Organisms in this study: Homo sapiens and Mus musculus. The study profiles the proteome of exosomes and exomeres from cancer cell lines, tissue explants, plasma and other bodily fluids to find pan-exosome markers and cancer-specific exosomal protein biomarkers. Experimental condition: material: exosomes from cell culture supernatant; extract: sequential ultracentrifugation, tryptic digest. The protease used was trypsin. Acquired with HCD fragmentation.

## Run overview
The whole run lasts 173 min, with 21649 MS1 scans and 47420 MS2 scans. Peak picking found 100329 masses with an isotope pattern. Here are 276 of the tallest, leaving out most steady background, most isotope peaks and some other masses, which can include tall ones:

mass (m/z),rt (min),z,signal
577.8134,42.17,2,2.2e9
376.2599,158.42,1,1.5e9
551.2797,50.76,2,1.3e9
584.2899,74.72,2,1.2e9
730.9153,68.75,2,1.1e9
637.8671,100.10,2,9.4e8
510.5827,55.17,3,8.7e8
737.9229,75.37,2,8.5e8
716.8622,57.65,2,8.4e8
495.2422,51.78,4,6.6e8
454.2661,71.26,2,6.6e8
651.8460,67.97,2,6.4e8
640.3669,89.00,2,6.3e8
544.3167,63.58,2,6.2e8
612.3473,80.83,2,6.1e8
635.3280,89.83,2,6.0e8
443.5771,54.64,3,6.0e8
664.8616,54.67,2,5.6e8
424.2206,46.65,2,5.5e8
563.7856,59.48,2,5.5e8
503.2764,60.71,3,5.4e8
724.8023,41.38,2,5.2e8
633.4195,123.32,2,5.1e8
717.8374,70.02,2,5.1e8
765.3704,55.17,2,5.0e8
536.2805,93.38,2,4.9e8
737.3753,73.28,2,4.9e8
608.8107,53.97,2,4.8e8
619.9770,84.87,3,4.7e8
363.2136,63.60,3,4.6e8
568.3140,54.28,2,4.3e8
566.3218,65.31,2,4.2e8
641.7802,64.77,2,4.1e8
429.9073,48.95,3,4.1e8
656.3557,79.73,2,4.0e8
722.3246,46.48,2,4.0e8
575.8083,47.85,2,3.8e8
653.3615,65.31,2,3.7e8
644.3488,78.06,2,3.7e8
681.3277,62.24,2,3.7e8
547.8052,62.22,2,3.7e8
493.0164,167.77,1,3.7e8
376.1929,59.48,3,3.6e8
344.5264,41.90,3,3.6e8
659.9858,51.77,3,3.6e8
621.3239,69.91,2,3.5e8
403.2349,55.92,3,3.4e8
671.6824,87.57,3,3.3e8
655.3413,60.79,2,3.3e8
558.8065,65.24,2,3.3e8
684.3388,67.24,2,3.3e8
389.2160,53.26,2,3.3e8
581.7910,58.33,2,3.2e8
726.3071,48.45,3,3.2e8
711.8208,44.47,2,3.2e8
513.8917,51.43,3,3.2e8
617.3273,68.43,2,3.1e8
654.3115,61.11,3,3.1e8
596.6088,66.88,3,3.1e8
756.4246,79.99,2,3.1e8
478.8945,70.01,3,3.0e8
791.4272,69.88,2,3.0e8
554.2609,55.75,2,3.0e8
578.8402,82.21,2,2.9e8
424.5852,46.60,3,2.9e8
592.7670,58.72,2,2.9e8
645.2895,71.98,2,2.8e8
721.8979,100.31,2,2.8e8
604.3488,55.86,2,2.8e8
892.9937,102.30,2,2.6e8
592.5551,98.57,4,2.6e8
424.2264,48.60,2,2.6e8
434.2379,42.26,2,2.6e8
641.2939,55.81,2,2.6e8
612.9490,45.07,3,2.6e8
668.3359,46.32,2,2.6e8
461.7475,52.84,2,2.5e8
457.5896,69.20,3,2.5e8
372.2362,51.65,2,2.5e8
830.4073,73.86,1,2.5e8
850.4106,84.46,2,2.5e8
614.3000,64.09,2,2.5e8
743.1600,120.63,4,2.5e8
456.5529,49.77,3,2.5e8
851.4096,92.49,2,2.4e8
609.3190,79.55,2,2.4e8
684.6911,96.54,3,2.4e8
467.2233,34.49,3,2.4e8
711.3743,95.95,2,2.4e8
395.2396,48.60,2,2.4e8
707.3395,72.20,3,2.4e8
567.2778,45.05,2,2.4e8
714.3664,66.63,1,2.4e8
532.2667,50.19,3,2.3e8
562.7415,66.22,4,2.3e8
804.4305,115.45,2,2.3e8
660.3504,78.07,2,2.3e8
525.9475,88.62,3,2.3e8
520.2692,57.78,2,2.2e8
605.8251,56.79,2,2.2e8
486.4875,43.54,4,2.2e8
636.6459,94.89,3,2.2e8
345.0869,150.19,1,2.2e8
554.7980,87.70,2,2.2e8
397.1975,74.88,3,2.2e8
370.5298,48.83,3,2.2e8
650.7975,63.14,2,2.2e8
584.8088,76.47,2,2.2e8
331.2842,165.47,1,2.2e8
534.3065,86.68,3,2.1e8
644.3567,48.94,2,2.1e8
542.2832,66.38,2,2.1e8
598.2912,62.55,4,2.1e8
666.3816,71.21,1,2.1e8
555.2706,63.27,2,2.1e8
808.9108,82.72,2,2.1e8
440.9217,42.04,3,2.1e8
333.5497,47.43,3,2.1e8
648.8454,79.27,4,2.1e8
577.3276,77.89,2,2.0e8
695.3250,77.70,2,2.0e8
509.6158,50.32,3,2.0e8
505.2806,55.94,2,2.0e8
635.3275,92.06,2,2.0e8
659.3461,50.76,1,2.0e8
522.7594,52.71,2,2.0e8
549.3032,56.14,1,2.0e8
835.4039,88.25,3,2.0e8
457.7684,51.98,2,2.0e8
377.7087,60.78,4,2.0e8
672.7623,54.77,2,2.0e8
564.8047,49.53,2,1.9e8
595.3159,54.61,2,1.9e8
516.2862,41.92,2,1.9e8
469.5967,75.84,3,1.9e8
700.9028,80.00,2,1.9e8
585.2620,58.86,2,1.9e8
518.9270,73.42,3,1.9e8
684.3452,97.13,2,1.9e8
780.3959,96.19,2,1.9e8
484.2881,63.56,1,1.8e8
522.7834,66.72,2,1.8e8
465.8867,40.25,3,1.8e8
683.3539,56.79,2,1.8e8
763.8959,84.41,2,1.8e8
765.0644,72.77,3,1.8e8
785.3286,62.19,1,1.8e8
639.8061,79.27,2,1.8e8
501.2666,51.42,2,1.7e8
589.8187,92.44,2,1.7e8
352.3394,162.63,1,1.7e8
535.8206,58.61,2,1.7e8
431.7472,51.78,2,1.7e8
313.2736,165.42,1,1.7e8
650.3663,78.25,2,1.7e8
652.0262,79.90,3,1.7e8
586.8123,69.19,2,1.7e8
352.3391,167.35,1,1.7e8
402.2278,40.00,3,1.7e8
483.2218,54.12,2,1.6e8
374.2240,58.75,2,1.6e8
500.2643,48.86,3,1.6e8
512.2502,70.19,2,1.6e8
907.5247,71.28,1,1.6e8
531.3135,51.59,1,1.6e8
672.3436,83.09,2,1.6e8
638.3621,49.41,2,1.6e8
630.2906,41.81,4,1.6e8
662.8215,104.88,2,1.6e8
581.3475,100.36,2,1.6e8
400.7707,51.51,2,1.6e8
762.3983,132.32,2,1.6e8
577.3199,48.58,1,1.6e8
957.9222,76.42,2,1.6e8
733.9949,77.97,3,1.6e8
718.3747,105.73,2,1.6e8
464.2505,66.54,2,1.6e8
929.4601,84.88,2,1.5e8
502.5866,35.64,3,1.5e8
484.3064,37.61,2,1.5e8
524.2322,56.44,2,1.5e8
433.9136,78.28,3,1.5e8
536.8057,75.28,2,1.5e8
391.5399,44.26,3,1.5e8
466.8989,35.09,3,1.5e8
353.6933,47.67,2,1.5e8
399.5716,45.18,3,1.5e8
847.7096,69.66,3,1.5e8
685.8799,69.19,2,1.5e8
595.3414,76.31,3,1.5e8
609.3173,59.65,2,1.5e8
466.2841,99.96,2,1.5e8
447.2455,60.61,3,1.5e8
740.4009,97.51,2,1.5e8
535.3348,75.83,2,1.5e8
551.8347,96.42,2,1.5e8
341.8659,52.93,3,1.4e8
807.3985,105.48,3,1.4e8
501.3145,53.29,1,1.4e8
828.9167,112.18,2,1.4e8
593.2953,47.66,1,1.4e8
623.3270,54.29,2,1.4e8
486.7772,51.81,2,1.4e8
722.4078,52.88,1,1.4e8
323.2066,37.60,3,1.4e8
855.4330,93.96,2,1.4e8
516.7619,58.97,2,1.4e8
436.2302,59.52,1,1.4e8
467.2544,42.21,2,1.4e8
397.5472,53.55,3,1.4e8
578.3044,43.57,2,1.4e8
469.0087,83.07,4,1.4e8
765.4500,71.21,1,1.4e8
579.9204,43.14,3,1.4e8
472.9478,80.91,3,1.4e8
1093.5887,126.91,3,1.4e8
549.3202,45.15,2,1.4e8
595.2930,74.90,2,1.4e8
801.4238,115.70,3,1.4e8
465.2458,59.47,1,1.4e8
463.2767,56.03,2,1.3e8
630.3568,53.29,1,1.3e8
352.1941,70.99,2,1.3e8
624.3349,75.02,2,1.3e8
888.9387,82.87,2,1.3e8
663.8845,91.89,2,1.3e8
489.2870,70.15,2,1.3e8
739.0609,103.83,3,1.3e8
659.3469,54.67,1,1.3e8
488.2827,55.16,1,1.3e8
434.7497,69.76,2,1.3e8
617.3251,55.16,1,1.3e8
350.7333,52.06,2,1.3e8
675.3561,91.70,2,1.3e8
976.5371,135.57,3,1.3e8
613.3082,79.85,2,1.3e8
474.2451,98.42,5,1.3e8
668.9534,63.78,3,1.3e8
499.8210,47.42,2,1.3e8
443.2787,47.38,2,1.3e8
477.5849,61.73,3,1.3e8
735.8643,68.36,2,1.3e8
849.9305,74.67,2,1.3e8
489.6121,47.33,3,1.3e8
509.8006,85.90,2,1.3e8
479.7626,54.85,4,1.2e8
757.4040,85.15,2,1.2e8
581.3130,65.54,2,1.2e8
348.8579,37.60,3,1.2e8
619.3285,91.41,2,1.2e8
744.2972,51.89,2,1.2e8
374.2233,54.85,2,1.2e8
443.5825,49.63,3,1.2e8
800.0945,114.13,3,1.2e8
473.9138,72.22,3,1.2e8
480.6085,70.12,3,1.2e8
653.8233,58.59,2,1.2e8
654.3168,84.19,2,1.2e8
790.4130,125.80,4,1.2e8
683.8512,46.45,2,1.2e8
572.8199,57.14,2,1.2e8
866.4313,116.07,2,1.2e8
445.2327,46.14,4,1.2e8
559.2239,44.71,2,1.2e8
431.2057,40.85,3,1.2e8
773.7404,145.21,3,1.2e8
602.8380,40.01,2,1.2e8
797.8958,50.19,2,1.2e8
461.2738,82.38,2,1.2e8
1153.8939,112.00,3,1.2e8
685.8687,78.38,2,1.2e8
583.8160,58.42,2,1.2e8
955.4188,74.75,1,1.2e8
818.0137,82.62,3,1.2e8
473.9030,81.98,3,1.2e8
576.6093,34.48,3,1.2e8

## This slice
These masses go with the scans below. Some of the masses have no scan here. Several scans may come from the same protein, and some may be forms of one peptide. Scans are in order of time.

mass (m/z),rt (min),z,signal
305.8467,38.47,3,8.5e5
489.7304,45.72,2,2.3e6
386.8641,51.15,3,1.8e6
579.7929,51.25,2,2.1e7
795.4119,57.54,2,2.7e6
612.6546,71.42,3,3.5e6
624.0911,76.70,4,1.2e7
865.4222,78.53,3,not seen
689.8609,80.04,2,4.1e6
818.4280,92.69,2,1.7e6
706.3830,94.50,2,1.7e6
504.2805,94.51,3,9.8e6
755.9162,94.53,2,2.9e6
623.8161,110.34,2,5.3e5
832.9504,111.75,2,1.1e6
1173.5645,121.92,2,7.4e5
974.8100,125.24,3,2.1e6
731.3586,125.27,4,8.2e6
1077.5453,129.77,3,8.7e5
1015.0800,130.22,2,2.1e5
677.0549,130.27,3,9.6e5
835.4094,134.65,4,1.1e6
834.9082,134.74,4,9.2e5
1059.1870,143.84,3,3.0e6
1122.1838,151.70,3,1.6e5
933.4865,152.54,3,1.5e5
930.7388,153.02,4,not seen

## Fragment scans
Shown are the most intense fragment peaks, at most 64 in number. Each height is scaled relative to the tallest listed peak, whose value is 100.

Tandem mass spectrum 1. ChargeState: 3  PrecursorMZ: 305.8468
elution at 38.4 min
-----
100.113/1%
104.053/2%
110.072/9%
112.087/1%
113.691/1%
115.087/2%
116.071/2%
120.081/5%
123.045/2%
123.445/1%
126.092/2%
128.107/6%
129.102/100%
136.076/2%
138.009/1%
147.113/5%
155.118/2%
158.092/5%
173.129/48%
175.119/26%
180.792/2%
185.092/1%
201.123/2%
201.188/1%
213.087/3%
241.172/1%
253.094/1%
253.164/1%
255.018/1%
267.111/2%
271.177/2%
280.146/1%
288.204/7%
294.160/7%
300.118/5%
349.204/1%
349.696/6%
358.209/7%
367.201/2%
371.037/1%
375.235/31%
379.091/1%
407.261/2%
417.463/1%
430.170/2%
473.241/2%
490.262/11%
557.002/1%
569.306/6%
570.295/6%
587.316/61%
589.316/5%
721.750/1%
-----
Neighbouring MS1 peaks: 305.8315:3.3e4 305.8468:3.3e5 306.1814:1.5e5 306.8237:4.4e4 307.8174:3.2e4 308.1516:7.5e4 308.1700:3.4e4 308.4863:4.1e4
Suggested sequence: SLKPDSLR, probability 0.50; alternatively SLKPDSIR, probability 0.50
Protein: Aldo-keto reductase family 7 member A3 (AKR7A3, O95154) (or a close relative)
Assigned peaks (top candidate): 175.119 (y1 +R) | 288.204 (y2 +L) | 375.235 (y3 +S) | 490.262 (y4 +D) | 587.316 (y5 +P) | 294.160 (y5^2) | 358.209 (y6^2 +K) | 201.123 (b2 +SL) | 158.092 (y1-NH3) | 271.177 (y2-NH3) | 473.241 (y4-NH3) | 569.306 (y5-H2O) | 349.204 (y6-H2O^2) | 349.696 (y6-NH3^2) | 173.129 (a2) | 185.092 (internal PD-CO) | 213.087 (internal PD) | 300.118 (internal PDS) | 112.087 (Imm-R-NH3)

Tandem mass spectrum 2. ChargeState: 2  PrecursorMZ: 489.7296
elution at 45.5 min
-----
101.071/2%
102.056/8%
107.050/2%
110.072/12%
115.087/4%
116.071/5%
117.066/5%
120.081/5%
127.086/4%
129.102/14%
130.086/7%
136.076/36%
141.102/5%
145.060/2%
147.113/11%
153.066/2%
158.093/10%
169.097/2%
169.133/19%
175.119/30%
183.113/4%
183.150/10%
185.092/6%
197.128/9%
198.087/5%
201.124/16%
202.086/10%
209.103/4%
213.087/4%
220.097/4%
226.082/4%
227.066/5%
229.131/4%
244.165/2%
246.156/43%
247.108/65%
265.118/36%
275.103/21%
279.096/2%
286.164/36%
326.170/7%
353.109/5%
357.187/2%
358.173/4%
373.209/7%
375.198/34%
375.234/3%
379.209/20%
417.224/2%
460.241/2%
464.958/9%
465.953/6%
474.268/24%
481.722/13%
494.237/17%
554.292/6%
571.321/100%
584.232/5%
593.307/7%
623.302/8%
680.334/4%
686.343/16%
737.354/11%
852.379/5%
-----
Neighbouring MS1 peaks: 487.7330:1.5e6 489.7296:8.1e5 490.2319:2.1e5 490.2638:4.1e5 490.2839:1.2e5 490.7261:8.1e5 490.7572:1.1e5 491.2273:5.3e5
Suggested sequence: EYDPVEAR, probability 0.98
Protein: Microtubule-associated protein RP/EB family member 2 (MAPRE2, Q15555)
Assigned peaks: 175.119 (y1 +R) | 246.156 (y2 +A) | 375.198 (y3 +E) | 474.268 (y4 +V) | 571.321 (y5 +P) | 286.164 (y5^2) | 686.343 (y6 +D) | 158.093 (y1-NH3) | 229.131 (y2-NH3) | 357.187 (y3-H2O) | 358.173 (y3-NH3) | 554.292 (y5-NH3) | 275.103 (b2-H2O) | 102.056 (a1) | 265.118 (a2) | 169.133 (internal PV-CO) | 185.092 (internal DP-CO) | 197.128 (internal PV) | 213.087 (internal DP) | 279.096 (internal YD) | 326.170 (internal PVE) | 136.076 (Imm-Y)
Looks chimeric with: QDGSVDFGR, 2+, precursor 490.73. Ions: 379.209 (y3) | 494.237 (y4) | 593.307 (y5) | 680.334 (y6) | 737.354 (y7) | 852.379 (y8)

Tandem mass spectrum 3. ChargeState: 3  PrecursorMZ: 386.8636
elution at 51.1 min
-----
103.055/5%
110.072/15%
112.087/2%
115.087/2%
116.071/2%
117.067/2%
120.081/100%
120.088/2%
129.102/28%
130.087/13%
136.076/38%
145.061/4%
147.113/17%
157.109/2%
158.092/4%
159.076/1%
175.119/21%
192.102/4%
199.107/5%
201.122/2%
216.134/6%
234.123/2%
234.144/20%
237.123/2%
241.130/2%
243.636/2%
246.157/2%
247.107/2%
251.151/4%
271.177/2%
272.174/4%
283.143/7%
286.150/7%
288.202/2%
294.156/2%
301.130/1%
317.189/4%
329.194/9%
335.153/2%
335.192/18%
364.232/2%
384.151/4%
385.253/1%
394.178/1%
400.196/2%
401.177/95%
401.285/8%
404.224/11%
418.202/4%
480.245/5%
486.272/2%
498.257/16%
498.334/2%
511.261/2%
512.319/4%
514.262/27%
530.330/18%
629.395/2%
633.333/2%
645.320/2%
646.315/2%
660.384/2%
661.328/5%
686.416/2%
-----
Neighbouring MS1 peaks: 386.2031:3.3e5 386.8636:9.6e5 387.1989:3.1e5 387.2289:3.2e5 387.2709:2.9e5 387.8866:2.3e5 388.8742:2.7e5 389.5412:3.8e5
Suggested sequence: REDIFYTSK, probability 0.99
Protein: Aldo-keto reductase family 1 member C1 (AKR1C1, Q04828) (or a close relative)
Assigned peaks: 147.113 (y1 +K) | 234.144 (y2 +S) | 335.192 (y3 +T) | 498.257 (y4 +Y) | 645.320 (y5 +F) | 286.150 (b2 +RE) | 401.177 (b3 +D) | 514.262 (b4 +I) | 661.328 (b5 +F) | 129.102 (y1-H2O) | 130.087 (y1-NH3) | 216.134 (y2-H2O) | 480.245 (y4-H2O) | 384.151 (b3-NH3) | 633.333 (a5) | 112.087 (Imm-R-NH3) | 120.081 (Imm-F) | 136.076 (Imm-Y)

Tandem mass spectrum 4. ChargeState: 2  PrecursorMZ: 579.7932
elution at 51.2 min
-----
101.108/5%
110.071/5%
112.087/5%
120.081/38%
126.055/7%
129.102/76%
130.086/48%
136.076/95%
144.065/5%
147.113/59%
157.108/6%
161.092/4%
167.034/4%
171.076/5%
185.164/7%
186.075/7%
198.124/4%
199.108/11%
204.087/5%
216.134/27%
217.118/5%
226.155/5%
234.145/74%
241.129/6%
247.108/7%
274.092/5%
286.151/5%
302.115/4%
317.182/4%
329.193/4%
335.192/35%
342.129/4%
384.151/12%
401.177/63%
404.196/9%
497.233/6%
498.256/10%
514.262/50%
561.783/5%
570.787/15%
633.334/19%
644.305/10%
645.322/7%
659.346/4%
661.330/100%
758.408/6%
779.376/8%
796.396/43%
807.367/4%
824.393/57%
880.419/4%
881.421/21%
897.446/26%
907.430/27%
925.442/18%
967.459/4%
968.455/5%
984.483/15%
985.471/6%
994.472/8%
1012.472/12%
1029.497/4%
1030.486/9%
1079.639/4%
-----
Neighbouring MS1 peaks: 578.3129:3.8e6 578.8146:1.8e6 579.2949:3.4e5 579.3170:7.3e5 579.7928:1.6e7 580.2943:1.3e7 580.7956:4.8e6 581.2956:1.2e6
Same neutral mass as scan 3, in a different charge state and at about the same time. Shared peaks include that scan's b3, b4, b5, y1, y2, y3, y4 and y5.
Suggested sequence: REDIFYTSK, probability 0.99
Protein: Aldo-keto reductase family 1 member C1 (AKR1C1, Q04828) (or a close relative)
Assigned peaks: 147.113 (y1 +K) | 234.145 (y2 +S) | 335.192 (y3 +T) | 498.256 (y4 +Y) | 645.322 (y5 +F) | 758.408 (y6 +I) | 286.151 (b2 +RE) | 401.177 (b3 +D) | 514.262 (b4 +I) | 661.330 (b5 +F) | 824.393 (b6 +Y) | 925.442 (b7 +T) | 1012.472 (b8 +S) | 129.102 (y1-H2O) | 130.086 (y1-NH3) | 216.134 (y2-H2O) | 217.118 (y2-NH3) | 317.182 (y3-H2O) | 384.151 (b3-NH3) | 497.233 (b4-NH3) | 644.305 (b5-NH3) | 807.367 (b6-NH3) | 907.430 (b7-H2O) | 633.334 (a5) | 796.396 (a6) | 897.446 (a7) | 984.483 (a8) | 570.787 (precursor-H2O^2) | 101.108 (Imm-K) | 112.087 (Imm-R-NH3) | 120.081 (Imm-F) | 136.076 (Imm-Y)

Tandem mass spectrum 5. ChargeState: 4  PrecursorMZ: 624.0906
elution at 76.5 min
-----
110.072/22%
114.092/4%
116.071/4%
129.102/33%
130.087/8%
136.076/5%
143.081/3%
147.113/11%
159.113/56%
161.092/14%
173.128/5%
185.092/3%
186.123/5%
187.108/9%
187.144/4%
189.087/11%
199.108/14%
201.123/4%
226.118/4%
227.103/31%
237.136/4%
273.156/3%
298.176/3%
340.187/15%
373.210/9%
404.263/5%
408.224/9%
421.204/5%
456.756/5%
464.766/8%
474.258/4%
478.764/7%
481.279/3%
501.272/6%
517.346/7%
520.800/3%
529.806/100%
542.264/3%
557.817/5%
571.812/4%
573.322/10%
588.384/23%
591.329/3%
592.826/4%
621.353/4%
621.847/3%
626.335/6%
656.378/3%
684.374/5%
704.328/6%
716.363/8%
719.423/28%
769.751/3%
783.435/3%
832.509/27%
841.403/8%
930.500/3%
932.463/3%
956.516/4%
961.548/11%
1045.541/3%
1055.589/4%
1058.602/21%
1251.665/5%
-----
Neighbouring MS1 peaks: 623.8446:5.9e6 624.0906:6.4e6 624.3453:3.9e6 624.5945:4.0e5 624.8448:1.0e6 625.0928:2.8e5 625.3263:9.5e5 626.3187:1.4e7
Suggested sequence: ITSATEENVFVKYTATLLVTYK isolated at M+2, probability 0.40; alternatively LSTIKNANMVAVLDQGKITEYGK, probability 0.20
Protein: Complement C5 (C5, P06684, Mus musculus), if the peptide is right
Assigned peaks (top candidate): 147.113 (y1 +K) | 373.210 (b4) | 474.258 (b5 +T) | 129.102 (y1-H2O) | 130.087 (y1-NH3) | 719.423 (y6-NH3) | 187.144 (a2) | 136.076 (Imm-Y)

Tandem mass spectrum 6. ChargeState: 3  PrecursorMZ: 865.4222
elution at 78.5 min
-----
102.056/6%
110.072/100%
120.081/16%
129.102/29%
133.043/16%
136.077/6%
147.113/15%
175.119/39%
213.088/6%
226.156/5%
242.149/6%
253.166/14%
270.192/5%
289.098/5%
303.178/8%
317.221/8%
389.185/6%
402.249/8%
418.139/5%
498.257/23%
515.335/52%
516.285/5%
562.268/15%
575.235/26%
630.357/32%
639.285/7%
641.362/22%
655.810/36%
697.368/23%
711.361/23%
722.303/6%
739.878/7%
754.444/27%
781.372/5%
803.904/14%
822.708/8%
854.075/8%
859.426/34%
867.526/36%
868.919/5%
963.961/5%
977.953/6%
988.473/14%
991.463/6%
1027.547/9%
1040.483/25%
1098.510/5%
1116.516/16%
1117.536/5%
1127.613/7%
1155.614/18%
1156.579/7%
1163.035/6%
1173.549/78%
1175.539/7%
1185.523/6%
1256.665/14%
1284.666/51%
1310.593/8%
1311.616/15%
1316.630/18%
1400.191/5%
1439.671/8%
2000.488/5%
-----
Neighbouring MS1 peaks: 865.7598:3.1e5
Suggested sequence: LREIELLC[Carbamidomethyl]QEHGQENDDLVQR, probability 0.99
Protein: Microtubule-associated protein RP/EB family member 2 (MAPRE2, Q15555)
Assigned peaks: 175.119 (y1 +R) | 303.178 (y2 +Q) | 402.249 (y3 +V) | 515.335 (y4 +L) | 630.357 (y5 +D) | 859.426 (y7 +ND) | 988.473 (y8 +E) | 1116.516 (y9 +Q) | 1173.549 (y10 +G) | 1310.593 (y11 +H) | 655.810 (y11^2) | 1439.671 (y12 +E) | 1098.510 (y18^2) | 1163.035 (y19^2 +E) | 270.192 (b2 +LR) | 641.362 (b5 +EIE) | 754.444 (b6 +L) | 867.526 (b7 +L) | 1027.547 (b8 +C[Carbamidomethyl]) | 1155.614 (b9 +Q) | 1284.666 (b10 +E) | 711.361 (b11^2 +H) | 739.878 (b12^2 +G) | 803.904 (b13^2 +Q) | 1040.483 (b17^2) | 253.166 (b2-NH3) | 1256.665 (a10) | 289.098 (internal C[Carbamidomethyl]Q) | 418.139 (internal C[Carbamidomethyl]QE) | 102.056 (Imm-E) | 110.072 (Imm-H) | 133.043 (Imm-C(cam))

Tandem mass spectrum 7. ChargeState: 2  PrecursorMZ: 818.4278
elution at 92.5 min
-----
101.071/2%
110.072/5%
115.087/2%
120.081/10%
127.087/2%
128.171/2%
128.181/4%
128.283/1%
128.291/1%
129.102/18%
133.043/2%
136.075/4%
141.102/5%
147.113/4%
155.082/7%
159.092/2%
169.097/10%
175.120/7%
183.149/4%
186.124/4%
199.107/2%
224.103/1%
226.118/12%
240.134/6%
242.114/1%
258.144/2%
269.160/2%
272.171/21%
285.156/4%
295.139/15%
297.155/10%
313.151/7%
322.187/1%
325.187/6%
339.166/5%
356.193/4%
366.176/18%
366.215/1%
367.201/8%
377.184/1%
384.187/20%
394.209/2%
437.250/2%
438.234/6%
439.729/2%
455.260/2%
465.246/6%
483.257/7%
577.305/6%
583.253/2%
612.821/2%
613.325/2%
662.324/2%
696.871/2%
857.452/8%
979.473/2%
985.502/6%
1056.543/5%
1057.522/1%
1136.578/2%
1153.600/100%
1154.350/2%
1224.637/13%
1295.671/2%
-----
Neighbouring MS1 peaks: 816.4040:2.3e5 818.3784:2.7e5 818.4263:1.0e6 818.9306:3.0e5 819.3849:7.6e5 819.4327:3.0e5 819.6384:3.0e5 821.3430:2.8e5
Suggested sequence: VSGPAAPAQSYTALFR, probability 0.99
Protein: Roundabout homolog 4 (ROBO4, Q8WZ75)
Assigned peaks: 175.120 (y1 +R) | 322.187 (y2 +F) | 857.452 (y7) | 985.502 (y8 +Q) | 1056.543 (y9 +A) | 1153.600 (y10 +P) | 577.305 (y10^2) | 1224.637 (y11 +A) | 612.821 (y11^2) | 1295.671 (y12 +A) | 696.871 (y13^2 +P) | 483.257 (b6) | 1136.578 (y10-NH3) | 169.097 (b2-H2O) | 226.118 (b3-H2O) | 394.209 (b5-H2O) | 465.246 (b6-H2O) | 455.260 (a6) | 127.087 (internal GP-CO) | 155.082 (internal GP) | 224.103 (internal SGP-H2O) | 240.134 (internal PAA) | 242.114 (internal SGP) | 297.155 (internal PAQ) | 313.151 (internal SGPA) | 384.187 (internal PAQS) | 101.071 (Imm-Q) | 120.081 (Imm-F) | 136.075 (Imm-Y) | 613.325 (y11^2+i)

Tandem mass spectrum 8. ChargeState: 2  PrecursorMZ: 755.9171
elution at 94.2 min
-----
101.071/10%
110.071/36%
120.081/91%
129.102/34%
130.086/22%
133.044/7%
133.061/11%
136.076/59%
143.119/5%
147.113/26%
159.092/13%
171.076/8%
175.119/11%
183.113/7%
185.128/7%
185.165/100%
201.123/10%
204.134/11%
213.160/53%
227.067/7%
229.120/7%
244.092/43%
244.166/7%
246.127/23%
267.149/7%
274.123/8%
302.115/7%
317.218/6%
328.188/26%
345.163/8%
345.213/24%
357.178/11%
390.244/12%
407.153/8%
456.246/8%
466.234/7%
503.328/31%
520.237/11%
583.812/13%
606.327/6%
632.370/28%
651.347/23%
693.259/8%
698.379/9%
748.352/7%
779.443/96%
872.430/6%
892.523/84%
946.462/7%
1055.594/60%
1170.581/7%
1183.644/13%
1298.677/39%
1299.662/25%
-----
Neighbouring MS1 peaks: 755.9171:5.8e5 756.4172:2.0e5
Suggested sequence: VLDQYIFELSRK, probability 0.99
Protein: Vitamin D-binding protein (GC, Q3MHN5, Bos taurus), a common contaminant
Assigned peaks: 147.113 (y1 +K) | 390.244 (y3 +SR) | 503.328 (y4 +L) | 632.370 (y5 +E) | 779.443 (y6 +F) | 892.523 (y7 +I) | 1055.594 (y8 +Y) | 1183.644 (y9 +Q) | 1298.677 (y10 +D) | 213.160 (b2 +VL) | 328.188 (b3 +D) | 456.246 (b4 +Q) | 129.102 (y1-H2O) | 130.086 (y1-NH3) | 583.812 (y9-NH3^2) | 185.165 (a2) | 183.113 (internal LS-H2O) | 201.123 (internal LS) | 229.120 (internal LD) | 244.092 (internal DQ) | 357.178 (internal LDQ) | 407.153 (internal DQY) | 520.237 (internal LDQY) | 101.071 (Imm-Q) | 120.081 (Imm-F) | 136.076 (Imm-Y)

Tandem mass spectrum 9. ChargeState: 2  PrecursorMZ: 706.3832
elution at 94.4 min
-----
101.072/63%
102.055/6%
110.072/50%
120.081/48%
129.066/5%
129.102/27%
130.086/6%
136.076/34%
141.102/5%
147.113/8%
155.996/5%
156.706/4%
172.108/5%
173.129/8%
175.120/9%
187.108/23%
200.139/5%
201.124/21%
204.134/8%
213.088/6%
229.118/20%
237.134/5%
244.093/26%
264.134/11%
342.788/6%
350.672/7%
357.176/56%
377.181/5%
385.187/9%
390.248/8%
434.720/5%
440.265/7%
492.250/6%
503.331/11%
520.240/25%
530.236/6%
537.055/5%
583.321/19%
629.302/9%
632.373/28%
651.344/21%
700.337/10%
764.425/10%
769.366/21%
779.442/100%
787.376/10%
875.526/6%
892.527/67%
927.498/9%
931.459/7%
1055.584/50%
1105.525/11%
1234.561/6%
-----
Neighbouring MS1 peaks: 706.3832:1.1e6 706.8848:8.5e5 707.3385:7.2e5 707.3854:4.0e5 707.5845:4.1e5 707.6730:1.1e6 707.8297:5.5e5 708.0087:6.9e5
Compared with scan 8, the neutral mass is about 99.07 Da lighter. The two peak together, so the shorter may have broken off the longer in the ion source. The peaks in common include scan 8's y1, y3, y4, y5, y6, y7 and y8. Moved by the same mass: scan 8's b3 to 229.118 (b2 here), b4 to 357.176 (b3 here).
Suggested sequence: LDQYIFELSRK, probability 0.99
Protein: Vitamin D-binding protein (GC, Q3MHN5, Bos taurus), a common contaminant
Assigned peaks: 147.113 (y1 +K) | 390.248 (y3 +SR) | 503.331 (y4 +L) | 632.373 (y5 +E) | 779.442 (y6 +F) | 892.527 (y7 +I) | 1055.584 (y8 +Y) | 229.118 (b2 +LD) | 357.176 (b3 +Q) | 520.240 (b4 +Y) | 129.102 (y1-H2O) | 130.086 (y1-NH3) | 583.321 (y9-H2O^2) | 201.124 (a2) | 244.093 (internal DQ) | 101.072 (Imm-Q) | 102.055 (Imm-E) | 120.081 (Imm-F) | 136.076 (Imm-Y)

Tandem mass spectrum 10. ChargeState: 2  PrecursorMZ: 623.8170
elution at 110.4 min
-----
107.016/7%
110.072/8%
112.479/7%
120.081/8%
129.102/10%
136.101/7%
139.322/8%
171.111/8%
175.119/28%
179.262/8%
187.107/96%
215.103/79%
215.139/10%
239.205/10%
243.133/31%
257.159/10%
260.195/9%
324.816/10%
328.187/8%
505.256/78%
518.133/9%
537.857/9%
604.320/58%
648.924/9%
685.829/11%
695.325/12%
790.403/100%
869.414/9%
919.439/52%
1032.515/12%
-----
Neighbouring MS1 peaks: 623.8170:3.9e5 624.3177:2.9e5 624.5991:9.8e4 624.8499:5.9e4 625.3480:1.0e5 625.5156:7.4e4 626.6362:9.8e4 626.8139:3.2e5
Suggested sequence: DVLEWVAC[Carbamidomethyl]VR, probability 0.99
Protein: Prolyl endopeptidase (Prep, Q9QUR6, Mus musculus)
Assigned peaks: 175.119 (y1 +R) | 505.256 (y4 +AC[Carbamidomethyl]V) | 604.320 (y5 +V) | 790.403 (y6 +W) | 919.439 (y7 +E) | 1032.515 (y8 +L) | 215.103 (b2 +DV) | 328.187 (b3 +L) | 257.159 (y2-NH3) | 187.107 (a2) | 171.111 (internal VA) | 215.139 (internal LE-CO) | 243.133 (internal LE)

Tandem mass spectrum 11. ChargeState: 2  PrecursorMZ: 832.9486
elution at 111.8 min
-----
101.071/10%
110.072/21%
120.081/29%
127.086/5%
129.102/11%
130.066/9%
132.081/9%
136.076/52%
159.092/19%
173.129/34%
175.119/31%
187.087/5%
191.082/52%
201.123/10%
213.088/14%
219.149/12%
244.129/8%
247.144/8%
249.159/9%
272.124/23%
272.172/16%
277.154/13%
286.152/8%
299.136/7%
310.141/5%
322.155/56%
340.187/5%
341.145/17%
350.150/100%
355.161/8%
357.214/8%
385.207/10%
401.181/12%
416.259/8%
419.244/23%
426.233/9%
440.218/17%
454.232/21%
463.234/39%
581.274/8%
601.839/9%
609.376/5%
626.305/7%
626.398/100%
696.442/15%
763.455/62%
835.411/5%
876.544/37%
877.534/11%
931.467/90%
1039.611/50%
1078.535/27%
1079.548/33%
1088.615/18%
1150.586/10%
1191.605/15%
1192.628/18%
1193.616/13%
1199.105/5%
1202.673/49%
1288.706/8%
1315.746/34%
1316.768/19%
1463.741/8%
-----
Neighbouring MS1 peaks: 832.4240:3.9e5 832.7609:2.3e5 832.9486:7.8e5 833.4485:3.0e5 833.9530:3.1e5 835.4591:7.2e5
Suggested sequence: YWLYYLHPILQR, probability 0.99
Protein: Beta-1,4-galactosyltransferase 1 (B4galt1, P15535, Mus musculus)
Assigned peaks: 175.119 (y1 +R) | 416.259 (y3 +LQ) | 626.398 (y5 +PI) | 763.455 (y6 +H) | 876.544 (y7 +L) | 1039.611 (y8 +Y) | 1202.673 (y9 +Y) | 601.839 (y9^2) | 1315.746 (y10 +L) | 350.150 (b2 +YW) | 463.234 (b3 +L) | 626.305 (b4 +Y) | 286.152 (y2-NH3) | 609.376 (y5-NH3) | 322.155 (a2) | 249.159 (internal LY-CO) | 277.154 (internal LY) | 440.218 (internal LYY) | 101.071 (Imm-Q) | 110.072 (Imm-H) | 136.076 (Imm-Y) | 159.092 (Imm-W)

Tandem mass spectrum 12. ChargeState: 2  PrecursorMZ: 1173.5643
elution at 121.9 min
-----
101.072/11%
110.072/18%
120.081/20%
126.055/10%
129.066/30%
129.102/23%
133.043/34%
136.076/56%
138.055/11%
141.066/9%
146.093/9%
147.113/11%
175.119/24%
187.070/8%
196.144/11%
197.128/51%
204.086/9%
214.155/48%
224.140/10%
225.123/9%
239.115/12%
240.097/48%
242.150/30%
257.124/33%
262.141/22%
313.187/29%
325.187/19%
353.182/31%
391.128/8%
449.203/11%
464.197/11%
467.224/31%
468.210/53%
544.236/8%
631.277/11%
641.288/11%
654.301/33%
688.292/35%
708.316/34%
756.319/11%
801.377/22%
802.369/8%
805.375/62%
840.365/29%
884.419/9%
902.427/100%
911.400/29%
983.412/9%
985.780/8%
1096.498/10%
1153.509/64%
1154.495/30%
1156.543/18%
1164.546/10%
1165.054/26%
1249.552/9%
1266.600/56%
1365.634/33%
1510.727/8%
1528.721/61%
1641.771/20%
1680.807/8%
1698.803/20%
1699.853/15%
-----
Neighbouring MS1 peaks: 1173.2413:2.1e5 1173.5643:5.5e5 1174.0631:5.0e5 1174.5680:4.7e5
Suggested sequence: QQLDYGIYVINQAGDTMFNR, probability 0.90
Protein: Beta-1,4-galactosyltransferase 1 (B4galt1, P15535, Mus musculus)
Assigned peaks: 175.119 (y1 +R) | 840.365 (y7) | 911.400 (y8 +A) | 1153.509 (y10 +NQ) | 1266.600 (y11 +I) | 1365.634 (y12 +V) | 1528.721 (y13 +Y) | 1698.803 (y15 +GI) | 257.124 (b2 +QQ) | 1249.552 (y11-NH3) | 1510.727 (y13-H2O) | 1680.807 (y15-H2O) | 239.115 (b2-H2O) | 240.097 (b2-NH3) | 353.182 (b3-NH3) | 467.224 (b4-H2O) | 468.210 (b4-NH3) | 631.277 (b5-NH3) | 688.292 (b6-NH3) | 801.377 (b7-NH3) | 101.072 (a1) | 1164.546 (precursor-H2O^2) | 1165.054 (precursor-NH3^2) | 129.066 (internal AG) | 214.155 (internal QL-CO) | 242.150 (internal QL) | 449.203 (internal LDYG) | 120.081 (Imm-F) | 136.076 (Imm-Y)

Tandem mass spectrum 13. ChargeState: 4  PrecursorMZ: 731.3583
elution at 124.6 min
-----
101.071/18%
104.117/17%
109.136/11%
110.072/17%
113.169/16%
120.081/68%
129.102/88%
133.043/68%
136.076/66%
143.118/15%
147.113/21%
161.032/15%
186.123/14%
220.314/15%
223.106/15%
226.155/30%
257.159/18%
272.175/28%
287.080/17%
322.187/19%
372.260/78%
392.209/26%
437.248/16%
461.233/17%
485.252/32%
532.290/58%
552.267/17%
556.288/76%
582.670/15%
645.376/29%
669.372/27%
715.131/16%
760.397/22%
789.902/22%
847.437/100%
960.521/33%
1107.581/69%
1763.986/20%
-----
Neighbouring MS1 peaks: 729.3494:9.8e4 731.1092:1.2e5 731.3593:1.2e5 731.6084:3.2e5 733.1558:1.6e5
Suggested sequence: AIHYALNC[Carbamidomethyl]C[Carbamidomethyl]GLAGGVEQFISDIC[Carbamidomethyl]PKK isolated at M+1, probability 0.95
Protein: CD9 antigen (CD9, P21926)
Assigned peaks: 147.113 (y1 +K) | 372.260 (y3 +PK) | 532.290 (y4 +C[Carbamidomethyl]) | 645.376 (y5 +I) | 760.397 (y6 +D) | 847.437 (y7 +S) | 960.521 (y8 +I) | 1107.581 (y9 +F) | 322.187 (b3 +AIH) | 485.252 (b4 +Y) | 556.288 (b5 +A) | 669.372 (b6 +L) | 392.209 (b7^2 +N) | 129.102 (y1-H2O) | 226.155 (internal PK) | 101.071 (Imm-Q) | 110.072 (Imm-H) | 120.081 (Imm-F) | 133.043 (Imm-C(cam)) | 136.076 (Imm-Y)

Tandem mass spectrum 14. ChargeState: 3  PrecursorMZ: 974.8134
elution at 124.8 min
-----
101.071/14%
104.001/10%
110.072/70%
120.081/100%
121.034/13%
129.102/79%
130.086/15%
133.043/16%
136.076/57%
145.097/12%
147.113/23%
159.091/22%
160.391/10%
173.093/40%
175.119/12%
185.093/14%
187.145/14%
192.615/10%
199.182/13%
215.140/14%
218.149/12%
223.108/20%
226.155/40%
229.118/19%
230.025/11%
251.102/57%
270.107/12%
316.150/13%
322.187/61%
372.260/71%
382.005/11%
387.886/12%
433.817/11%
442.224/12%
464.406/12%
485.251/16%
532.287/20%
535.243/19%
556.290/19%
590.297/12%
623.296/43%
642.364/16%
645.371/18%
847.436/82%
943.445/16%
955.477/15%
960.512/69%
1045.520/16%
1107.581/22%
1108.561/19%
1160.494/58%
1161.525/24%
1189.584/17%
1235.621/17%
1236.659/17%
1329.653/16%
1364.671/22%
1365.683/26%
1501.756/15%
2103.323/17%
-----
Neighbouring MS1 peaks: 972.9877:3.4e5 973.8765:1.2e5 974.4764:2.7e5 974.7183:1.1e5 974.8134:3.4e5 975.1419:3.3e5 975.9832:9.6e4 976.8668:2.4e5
Suggested sequence: AIHYALNC[Carbamidomethyl]C[Carbamidomethyl]GLAGGVEQFISDIC[Carbamidomethyl]PKK isolated at M+1, probability 0.99
Protein: CD9 antigen (CD9, P21926)
Assigned peaks: 147.113 (y1 +K) | 372.260 (y3 +PK) | 532.287 (y4 +C[Carbamidomethyl]) | 645.371 (y5 +I) | 847.436 (y7 +SD) | 960.512 (y8 +I) | 1107.581 (y9 +F) | 1235.621 (y10 +Q) | 1364.671 (y11 +E) | 322.187 (b3 +AIH) | 485.251 (b4 +Y) | 556.290 (b5 +A) | 943.445 (b8 +LNC[Carbamidomethyl]) | 1160.494 (b10 +C[Carbamidomethyl]G) | 129.102 (y1-H2O) | 130.086 (y1-NH3) | 226.155 (internal PK) | 229.118 (internal VE) | 316.150 (internal ISD) | 101.071 (Imm-Q) | 110.072 (Imm-H) | 120.081 (Imm-F) | 133.043 (Imm-C(cam)) | 136.076 (Imm-Y) | 1365.683 (y11+i)

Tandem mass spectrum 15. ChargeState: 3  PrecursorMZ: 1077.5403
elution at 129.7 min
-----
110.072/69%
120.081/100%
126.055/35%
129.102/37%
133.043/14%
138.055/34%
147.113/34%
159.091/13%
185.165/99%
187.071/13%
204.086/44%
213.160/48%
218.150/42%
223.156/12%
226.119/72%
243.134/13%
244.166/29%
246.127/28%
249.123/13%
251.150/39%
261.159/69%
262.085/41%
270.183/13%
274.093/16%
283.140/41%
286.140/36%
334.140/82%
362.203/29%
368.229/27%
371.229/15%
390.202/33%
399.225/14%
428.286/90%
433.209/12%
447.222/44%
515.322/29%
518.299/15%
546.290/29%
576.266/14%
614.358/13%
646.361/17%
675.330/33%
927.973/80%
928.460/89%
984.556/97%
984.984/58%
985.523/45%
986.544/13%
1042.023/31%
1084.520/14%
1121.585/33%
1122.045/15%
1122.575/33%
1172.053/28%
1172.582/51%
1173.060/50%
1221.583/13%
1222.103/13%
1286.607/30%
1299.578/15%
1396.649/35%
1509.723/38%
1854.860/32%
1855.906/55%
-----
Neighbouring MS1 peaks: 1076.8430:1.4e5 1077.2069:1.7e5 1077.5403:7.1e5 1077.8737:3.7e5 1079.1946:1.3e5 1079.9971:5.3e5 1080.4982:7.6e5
Suggested sequence: LVGEFLEVTC[Carbamidomethyl]IN[Deamidated]PTFIC[Carbamidomethyl]DHPQIMSPLAK, probability 0.35; alternatively LVGEFLEVTC[Carbamidomethyl]INPTFIC[Carbamidomethyl]DHPQ[Deamidated]IMSPLAK, probability 0.15; alternatively LVGEFLEVTC[Carbamidomethyl]INPTFIC[Carbamidomethyl]DHPQIMSPLAK isolated at M+1, probability 0.05
Protein: Lysine--tRNA ligase (KARS1, Q15046), if the peptide is right
Assigned peaks (top candidate): 147.113 (y1 +K) | 218.150 (y2 +A) | 428.286 (y4 +PL) | 515.322 (y5 +S) | 646.361 (y6 +M) | 984.556 (y9 +PQI) | 1396.649 (y12 +C[Carbamidomethyl]DH) | 927.973 (y16^2) | 1042.023 (y18^2 +IN[Deamidated]) | 1122.045 (y19^2 +C[Carbamidomethyl]) | 1172.582 (y20^2 +T) | 1222.103 (y21^2 +V) | 1286.607 (y22^2 +E) | 1509.723 (y26^2) | 213.160 (b2 +LV) | 270.183 (b3 +G) | 399.225 (b4 +E) | 546.290 (b5 +F) | 129.102 (y1-H2O) | 185.165 (a2) | 371.229 (a4) | 518.299 (a5) | 187.071 (internal GE) | 226.119 (internal PQ) | 243.134 (internal LE) | 249.123 (internal TF) | 261.159 (internal FL) | 262.085 (internal TC[Carbamidomethyl]) | 286.140 (internal VGE) | 334.140 (internal GEF) | 390.202 (internal EFL) | 433.209 (internal VGEF) | 447.222 (internal GEFL) | 110.072 (Imm-H) | 120.081 (Imm-F) | 133.043 (Imm-C(cam))

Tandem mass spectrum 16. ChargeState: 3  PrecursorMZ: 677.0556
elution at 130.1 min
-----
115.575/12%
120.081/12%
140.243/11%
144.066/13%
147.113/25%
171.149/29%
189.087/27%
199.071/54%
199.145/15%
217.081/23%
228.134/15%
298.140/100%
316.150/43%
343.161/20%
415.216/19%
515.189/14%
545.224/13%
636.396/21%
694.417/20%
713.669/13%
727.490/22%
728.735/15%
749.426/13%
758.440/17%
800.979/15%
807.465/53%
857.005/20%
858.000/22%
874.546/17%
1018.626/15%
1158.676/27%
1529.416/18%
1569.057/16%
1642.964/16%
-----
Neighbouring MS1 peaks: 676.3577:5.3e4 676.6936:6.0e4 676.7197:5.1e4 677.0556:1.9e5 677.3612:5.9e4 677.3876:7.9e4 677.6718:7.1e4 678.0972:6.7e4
Suggested sequence: DTVVVQDLGNIFTRLPLK isolated at M+1, probability 0.90
Protein: Lysosomal protective protein (CTSA, P10619)
Assigned peaks: 147.113 (y1 +K) | 727.490 (y6) | 874.546 (y7 +F) | 636.396 (y11^2) | 807.465 (y14^2 +VQD) | 857.005 (y15^2 +V) | 217.081 (b2 +DT) | 316.150 (b3 +V) | 415.216 (b4 +V) | 749.426 (y13-NH3^2) | 199.071 (b2-H2O) | 298.140 (b3-H2O) | 189.087 (a2) | 171.149 (internal VV-CO) | 199.145 (internal VV) | 228.134 (internal VQ) | 343.161 (internal VQD) | 120.081 (Imm-F)

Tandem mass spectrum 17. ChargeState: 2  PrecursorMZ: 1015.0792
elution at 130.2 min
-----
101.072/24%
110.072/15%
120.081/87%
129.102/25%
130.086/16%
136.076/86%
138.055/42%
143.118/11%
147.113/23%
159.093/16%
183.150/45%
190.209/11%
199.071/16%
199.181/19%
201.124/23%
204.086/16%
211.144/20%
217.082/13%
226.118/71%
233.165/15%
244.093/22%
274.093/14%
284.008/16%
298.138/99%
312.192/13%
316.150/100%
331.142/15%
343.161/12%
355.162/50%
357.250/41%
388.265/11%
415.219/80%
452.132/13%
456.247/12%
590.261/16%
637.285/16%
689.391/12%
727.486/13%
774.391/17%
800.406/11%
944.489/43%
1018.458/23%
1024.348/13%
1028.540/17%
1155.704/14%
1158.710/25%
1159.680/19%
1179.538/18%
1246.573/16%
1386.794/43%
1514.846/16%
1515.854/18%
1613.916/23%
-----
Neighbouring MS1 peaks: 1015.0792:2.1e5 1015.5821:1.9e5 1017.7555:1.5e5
Suggested sequence: DTVVVQDLGNIFTRLPLK isolated at M+1, probability 0.99
Protein: Lysosomal protective protein (CTSA, P10619)
Assigned peaks: 147.113 (y1 +K) | 357.250 (y3 +PL) | 727.486 (y6 +TRL) | 1158.710 (y10) | 1386.794 (y12 +DL) | 1514.846 (y13 +Q) | 1613.916 (y14 +V) | 217.082 (b2 +DT) | 316.150 (b3 +V) | 415.219 (b4 +V) | 129.102 (y1-H2O) | 130.086 (y1-NH3) | 199.071 (b2-H2O) | 298.138 (b3-H2O) | 183.150 (internal LP-CO) | 201.124 (internal TV) | 211.144 (internal LP) | 244.093 (internal QD) | 343.161 (internal VQD) | 456.247 (internal VQDL) | 101.072 (Imm-Q) | 120.081 (Imm-F) | 1515.854 (y13+i)

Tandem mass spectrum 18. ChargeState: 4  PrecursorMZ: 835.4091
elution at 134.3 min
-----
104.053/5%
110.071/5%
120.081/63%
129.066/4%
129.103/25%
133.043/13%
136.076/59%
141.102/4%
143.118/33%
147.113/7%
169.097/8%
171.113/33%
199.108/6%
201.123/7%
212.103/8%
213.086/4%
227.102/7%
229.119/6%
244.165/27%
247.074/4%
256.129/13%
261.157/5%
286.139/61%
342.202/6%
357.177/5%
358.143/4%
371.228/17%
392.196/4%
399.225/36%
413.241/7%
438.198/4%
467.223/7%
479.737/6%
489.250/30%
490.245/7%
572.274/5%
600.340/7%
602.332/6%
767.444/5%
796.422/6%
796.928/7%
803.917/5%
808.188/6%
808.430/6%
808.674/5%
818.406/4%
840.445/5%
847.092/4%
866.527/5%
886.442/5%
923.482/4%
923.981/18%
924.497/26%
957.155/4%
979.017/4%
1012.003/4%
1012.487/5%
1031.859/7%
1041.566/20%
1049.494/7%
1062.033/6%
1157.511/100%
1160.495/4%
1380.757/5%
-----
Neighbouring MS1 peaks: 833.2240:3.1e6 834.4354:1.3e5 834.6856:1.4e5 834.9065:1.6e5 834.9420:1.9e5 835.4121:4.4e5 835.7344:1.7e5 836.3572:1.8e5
Suggested sequence: TPMEIFVC[Carbamidomethyl]AYFMPASPNPELPDVKLPMNK isolated at M+2, probability 0.55; alternatively TPMEIFVC[Carbamidomethyl]AYFMPASPN[Deamidated]PELPDVKLPMNK isolated at M+1, probability 0.30
Protein: Vitamin D-binding protein (GC, Q3MHN5, Bos taurus), a common contaminant
Assigned peaks (top candidate): 147.113 (y1 +K) | 261.157 (y2 +N) | 392.196 (y3 +M) | 489.250 (y4 +P) | 602.332 (y5 +L) | 1041.566 (y9) | 1380.757 (y12 +PEL) | 796.422 (y14^2 +PN) | 923.981 (y17^2 +PAS) | 199.108 (b2 +TP) | 572.274 (b5 +MEI) | 818.406 (b7 +FV) | 1049.494 (b9 +C[Carbamidomethyl]A) | 129.103 (y1-H2O) | 171.113 (a2) | 256.129 (internal PAS) | 358.143 (internal PME) | 438.198 (internal PNPE) | 467.223 (internal PASPN) | 104.053 (Imm-M) | 120.081 (Imm-F) | 133.043 (Imm-C(cam)) | 136.076 (Imm-Y) | 796.928 (y14^2+i)

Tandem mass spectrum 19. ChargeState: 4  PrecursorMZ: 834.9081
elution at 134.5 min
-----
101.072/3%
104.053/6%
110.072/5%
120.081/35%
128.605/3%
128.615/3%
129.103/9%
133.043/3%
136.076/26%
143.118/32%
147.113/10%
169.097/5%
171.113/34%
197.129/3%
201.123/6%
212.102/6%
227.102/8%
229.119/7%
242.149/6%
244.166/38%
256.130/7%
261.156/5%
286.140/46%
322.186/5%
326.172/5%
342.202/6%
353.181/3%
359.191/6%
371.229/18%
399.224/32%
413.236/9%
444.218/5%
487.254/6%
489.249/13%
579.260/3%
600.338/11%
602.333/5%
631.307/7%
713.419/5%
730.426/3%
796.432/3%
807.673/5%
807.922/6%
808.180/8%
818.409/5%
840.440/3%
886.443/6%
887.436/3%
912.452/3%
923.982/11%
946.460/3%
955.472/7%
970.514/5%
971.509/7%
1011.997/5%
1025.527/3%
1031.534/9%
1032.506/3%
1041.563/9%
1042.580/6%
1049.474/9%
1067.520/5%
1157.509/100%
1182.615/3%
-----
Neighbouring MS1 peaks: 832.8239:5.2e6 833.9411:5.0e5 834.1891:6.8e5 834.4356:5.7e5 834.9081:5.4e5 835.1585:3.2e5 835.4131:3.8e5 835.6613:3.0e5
Suggested sequence: TPMEIFVC[Carbamidomethyl]AYFMPASPNPELPDVKLPMNK, probability 0.90
Protein: Vitamin D-binding protein (GC, Q3MHN5, Bos taurus), a common contaminant
Assigned peaks: 147.113 (y1 +K) | 261.156 (y2 +N) | 489.249 (y4 +PM) | 602.333 (y5 +L) | 730.426 (y6 +K) | 1041.563 (y9 +PDV) | 796.432 (y14^2) | 923.982 (y17^2 +PAS) | 818.409 (b7) | 1049.474 (b9 +C[Carbamidomethyl]A) | 129.103 (y1-H2O) | 171.113 (a2) | 256.130 (internal PAS) | 326.172 (internal LPD) | 353.181 (internal PASP) | 104.053 (Imm-M) | 120.081 (Imm-F) | 133.043 (Imm-C(cam)) | 136.076 (Imm-Y)

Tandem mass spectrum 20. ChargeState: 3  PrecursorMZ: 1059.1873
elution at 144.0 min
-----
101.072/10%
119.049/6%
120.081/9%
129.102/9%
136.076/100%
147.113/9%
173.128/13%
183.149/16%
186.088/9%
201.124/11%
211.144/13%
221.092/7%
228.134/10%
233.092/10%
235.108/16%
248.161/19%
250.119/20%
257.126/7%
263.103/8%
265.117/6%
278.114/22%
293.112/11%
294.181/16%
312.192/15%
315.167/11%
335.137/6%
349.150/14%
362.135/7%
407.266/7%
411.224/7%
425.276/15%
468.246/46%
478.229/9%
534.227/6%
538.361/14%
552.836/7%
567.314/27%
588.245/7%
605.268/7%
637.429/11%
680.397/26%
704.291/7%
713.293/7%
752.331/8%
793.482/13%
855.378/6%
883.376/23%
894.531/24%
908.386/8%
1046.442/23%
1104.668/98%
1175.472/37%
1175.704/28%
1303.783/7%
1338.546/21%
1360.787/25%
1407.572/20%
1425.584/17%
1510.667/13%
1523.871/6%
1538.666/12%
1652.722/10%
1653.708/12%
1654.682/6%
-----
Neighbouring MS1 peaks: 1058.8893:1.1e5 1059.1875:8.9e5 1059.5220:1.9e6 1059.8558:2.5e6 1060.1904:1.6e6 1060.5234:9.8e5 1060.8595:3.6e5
Suggested sequence: DFADRFMYEYSINYGQAPLTLLVGYTK, probability 0.99
Protein: Vitamin D-binding protein (GC, Q3MHN5, Bos taurus), a common contaminant
Assigned peaks: 147.113 (y1 +K) | 248.161 (y2 +T) | 411.224 (y3 +Y) | 468.246 (y4 +G) | 567.314 (y5 +V) | 680.397 (y6 +L) | 793.482 (y7 +L) | 894.531 (y8 +T) | 1104.668 (y10 +PL) | 552.836 (y10^2) | 1175.704 (y11 +A) | 1360.787 (y13 +GQ) | 263.103 (b2 +DF) | 605.268 (b5 +ADR) | 752.331 (b6 +F) | 883.376 (b7 +M) | 1046.442 (b8 +Y) | 588.245 (b9^2 +E) | 1338.546 (b10 +Y) | 1425.584 (b11 +S) | 713.293 (b11^2) | 1538.666 (b12 +I) | 908.386 (b14^2 +NY) | 129.102 (y1-H2O) | 1407.572 (b11-H2O) | 704.291 (b11-H2O^2) | 235.108 (a2) | 855.378 (a7) | 1510.667 (a12) | 173.128 (internal SI-CO) | 183.149 (internal PL-CO) | 186.088 (internal GQ) | 201.124 (internal SI) | 211.144 (internal PL) | 221.092 (internal YG) | 228.134 (internal IN) | 250.119 (internal NY-CO) | 257.126 (internal GQA) | 265.117 (internal YT) | 278.114 (internal NY) | 293.112 (internal YE) | 294.181 (internal PLT-H2O) | 312.192 (internal PLT) | 315.167 (internal SIN) | 335.137 (internal NYG) | 349.150 (internal YGQ) | 425.276 (internal PLTL) | 478.229 (internal YSIN) | 538.361 (internal PLTLL) | 637.429 (internal PLTLLV) | 101.072 (Imm-Q) | 120.081 (Imm-F) | 136.076 (Imm-Y)

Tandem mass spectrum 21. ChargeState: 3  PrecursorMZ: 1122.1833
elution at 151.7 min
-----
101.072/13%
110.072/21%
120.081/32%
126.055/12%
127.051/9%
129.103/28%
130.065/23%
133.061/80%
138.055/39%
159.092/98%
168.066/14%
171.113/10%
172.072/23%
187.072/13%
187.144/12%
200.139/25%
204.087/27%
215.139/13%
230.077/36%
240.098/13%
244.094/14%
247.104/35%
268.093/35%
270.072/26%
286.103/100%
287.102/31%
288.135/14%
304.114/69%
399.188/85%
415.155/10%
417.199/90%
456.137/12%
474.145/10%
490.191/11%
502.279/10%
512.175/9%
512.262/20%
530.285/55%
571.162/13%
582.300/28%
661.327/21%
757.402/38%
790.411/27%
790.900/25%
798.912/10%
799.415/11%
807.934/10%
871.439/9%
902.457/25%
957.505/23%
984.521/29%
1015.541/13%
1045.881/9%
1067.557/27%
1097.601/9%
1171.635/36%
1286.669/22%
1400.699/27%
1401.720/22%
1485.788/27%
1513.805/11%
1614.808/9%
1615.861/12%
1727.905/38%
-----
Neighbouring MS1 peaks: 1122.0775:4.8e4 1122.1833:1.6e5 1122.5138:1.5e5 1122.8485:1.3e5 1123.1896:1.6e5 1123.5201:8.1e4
Suggested sequence: DSTLIMQLLRDNLTLWTSDQQDDDGGEGNN, probability 0.99
Protein: 14-3-3 protein gamma (YWHAG, P61981)
Assigned peaks: 133.061 (y1 +N) | 247.104 (y2 +N) | 490.191 (y5 +GEG) | 304.114 (b3 +DST) | 417.199 (b4 +L) | 530.285 (b5 +I) | 661.327 (b6 +M) | 902.457 (b8 +QL) | 1015.541 (b9 +L) | 1171.635 (b10 +R) | 1286.669 (b11 +D) | 1400.699 (b12 +N) | 1513.805 (b13 +L) | 757.402 (b13^2) | 807.934 (b14^2 +T) | 1727.905 (b15 +L) | 957.505 (b16^2 +W) | 230.077 (y2-NH3) | 287.102 (y3-NH3) | 415.155 (y4-H2O) | 286.103 (b3-H2O) | 399.188 (b4-H2O) | 512.262 (b5-H2O) | 798.912 (b14-H2O^2) | 799.415 (b14-NH3^2) | 172.072 (internal GN) | 187.072 (internal GE) | 187.144 (internal TL-CO) | 215.139 (internal TL) | 244.094 (internal DQ) | 288.135 (internal WT) | 474.145 (internal QDDD) | 101.072 (Imm-Q) | 159.092 (Imm-W)

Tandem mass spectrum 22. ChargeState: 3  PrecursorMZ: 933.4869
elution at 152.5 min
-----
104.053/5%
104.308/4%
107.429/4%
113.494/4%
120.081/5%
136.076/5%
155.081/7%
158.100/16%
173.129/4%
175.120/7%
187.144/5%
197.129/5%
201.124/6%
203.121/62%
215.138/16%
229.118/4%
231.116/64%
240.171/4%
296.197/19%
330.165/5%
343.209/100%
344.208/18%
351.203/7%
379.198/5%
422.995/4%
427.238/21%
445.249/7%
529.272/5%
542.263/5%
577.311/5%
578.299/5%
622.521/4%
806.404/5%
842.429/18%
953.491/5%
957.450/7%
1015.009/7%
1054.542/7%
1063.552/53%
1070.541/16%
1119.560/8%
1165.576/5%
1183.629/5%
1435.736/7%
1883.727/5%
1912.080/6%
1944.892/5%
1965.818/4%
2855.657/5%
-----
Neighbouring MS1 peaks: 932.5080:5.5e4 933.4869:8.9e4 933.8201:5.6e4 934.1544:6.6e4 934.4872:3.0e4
Suggested sequence: MVLTVEPGIYFIDHLLDEALADPAR, probability 0.99
Protein: Xaa-Pro dipeptidase (PEPD, P12955)
Assigned peaks: 175.120 (y1 +R) | 343.209 (y3 +PA) | 529.272 (y5 +AD) | 842.429 (y8 +EAL) | 957.450 (y9 +D) | 1070.541 (y10 +L) | 1183.629 (y11 +L) | 1435.736 (y13 +DH) | 1015.009 (y18^2) | 1063.552 (y19^2 +P) | 231.116 (b2 +MV) | 445.249 (b4 +LT) | 1054.542 (y19-H2O^2) | 1119.560 (y20-NH3^2) | 427.238 (b4-H2O) | 203.121 (a2) | 155.081 (internal PG) | 173.129 (internal TV-CO) | 187.144 (internal LT-CO) | 197.129 (internal LT-H2O) | 201.124 (internal TV) | 215.138 (internal LT) | 229.118 (internal VE) | 330.165 (internal TVE) | 578.299 (internal PGIYF) | 104.053 (Imm-M) | 120.081 (Imm-F) | 136.076 (Imm-Y)

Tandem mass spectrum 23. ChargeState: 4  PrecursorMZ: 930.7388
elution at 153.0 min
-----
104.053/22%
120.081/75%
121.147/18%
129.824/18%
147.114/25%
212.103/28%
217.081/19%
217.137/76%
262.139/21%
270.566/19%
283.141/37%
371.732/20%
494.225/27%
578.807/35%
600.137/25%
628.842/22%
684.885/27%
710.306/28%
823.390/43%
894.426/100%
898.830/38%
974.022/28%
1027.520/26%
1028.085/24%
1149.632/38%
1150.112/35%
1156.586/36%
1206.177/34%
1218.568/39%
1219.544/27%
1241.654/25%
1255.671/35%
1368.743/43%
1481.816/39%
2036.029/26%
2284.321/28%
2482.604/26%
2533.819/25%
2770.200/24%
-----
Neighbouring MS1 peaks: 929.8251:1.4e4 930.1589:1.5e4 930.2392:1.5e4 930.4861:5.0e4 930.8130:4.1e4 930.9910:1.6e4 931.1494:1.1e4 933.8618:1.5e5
Suggested sequence: MLLVDELRDAVLLLFANKQDLPNAMAISEMTDK isolated at M+2, probability 0.85
Protein: ADP-ribosylation factor 4 (ARF4, P18085)
Assigned peaks: 147.114 (y1 +K) | 262.139 (y2 +D) | 494.225 (y4 +MT) | 710.306 (y6 +SE) | 823.390 (y7 +I) | 894.426 (y8 +A) | 1156.586 (b10) | 578.807 (b10^2) | 1255.671 (b11 +V) | 1368.743 (b12 +L) | 684.885 (b12^2) | 1481.816 (b13 +L) | 1028.085 (b18^2) | 1149.632 (b20^2 +QD) | 1206.177 (b21^2 +L) | 217.137 (a2) | 212.103 (internal PN) | 217.081 (internal SE) | 283.141 (internal PNA) | 104.053 (Imm-M) | 120.081 (Imm-F)

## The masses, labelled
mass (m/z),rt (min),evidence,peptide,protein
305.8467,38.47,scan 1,SLKPDSLR (I or L uncertain),AKR7A3 (or a close relative)
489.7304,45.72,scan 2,EYDPVEAR,MAPRE2
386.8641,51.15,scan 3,REDIFYTSK,AKR1C1 (or a close relative)
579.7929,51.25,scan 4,REDIFYTSK,AKR1C1 (or a close relative)
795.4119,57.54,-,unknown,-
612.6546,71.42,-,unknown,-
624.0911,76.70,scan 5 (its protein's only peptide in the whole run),ITSATEENVFVKYTATLLVTYK isolated at M+2 (only a guess),"C5, if the peptide is right (rests on one peptide)"
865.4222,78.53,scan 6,LREIELLC[Carbamidomethyl]QEHGQENDDLVQR,MAPRE2
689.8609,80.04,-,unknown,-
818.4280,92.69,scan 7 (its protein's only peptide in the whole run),VSGPAAPAQSYTALFR,ROBO4 (rests on one peptide)
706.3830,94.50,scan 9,LDQYIFELSRK,"GC of Bos taurus, a contaminant"
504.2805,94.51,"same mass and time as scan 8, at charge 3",VLDQYIFELSRK,"GC of Bos taurus, a contaminant"
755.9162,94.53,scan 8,VLDQYIFELSRK,"GC of Bos taurus, a contaminant"
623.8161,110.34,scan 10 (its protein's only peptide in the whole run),DVLEWVAC[Carbamidomethyl]VR,Prep (rests on one peptide)
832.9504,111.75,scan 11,YWLYYLHPILQR,B4galt1
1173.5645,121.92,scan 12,QQLDYGIYVINQAGDTMFNR,B4galt1
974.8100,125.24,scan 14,AIHYALNC[Carbamidomethyl]C[Carbamidomethyl]GLAGGVEQFISDIC[Carbamidomethyl]PKK isolated at M+1,CD9
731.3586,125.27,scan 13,AIHYALNC[Carbamidomethyl]C[Carbamidomethyl]GLAGGVEQFISDIC[Carbamidomethyl]PKK isolated at M+1,CD9
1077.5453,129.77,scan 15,LVGEFLEVTC[Carbamidomethyl]IN[Deamidated]PTFIC[Carbamidomethyl]DHPQIMSPLAK (only a guess),"KARS1, if the peptide is right"
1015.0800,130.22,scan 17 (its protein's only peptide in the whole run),DTVVVQDLGNIFTRLPLK isolated at M+1,CTSA (rests on one peptide)
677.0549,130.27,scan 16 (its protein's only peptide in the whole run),DTVVVQDLGNIFTRLPLK isolated at M+1,CTSA (rests on one peptide)
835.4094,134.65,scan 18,TPMEIFVC[Carbamidomethyl]AYFMPASPNPELPDVKLPMNK isolated at M+2 (uncertain),"GC of Bos taurus, a contaminant"
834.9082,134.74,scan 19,TPMEIFVC[Carbamidomethyl]AYFMPASPNPELPDVKLPMNK,"GC of Bos taurus, a contaminant"
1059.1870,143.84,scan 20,DFADRFMYEYSINYGQAPLTLLVGYTK,"GC of Bos taurus, a contaminant"
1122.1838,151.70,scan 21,DSTLIMQLLRDNLTLWTSDQQDDDGGEGNN,YWHAG
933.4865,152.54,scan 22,MVLTVEPGIYFIDHLLDEALADPAR,PEPD
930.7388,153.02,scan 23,MLLVDELRDAVLLLFANKQDLPNAMAISEMTDK isolated at M+2,ARF4

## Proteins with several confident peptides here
- Scans 2 and 6: 2 peptides of Microtubule-associated protein RP/EB family member 2 (MAPRE2, Q15555). These scans cover residues 166-173 and 272-292 of its 327 residues.
- Scans 8, 9, 18, 19 and 20: 4 peptides of Vitamin D-binding protein (GC, Q3MHN5, Bos taurus), a common contaminant. These scans cover residues 154-180, 303-331 and 341-352 of its 474 residues.
- Scans 11 and 12: 2 peptides of Beta-1,4-galactosyltransferase 1 (B4galt1, P15535, Mus musculus). These scans cover residues 194-225 of its 399 residues.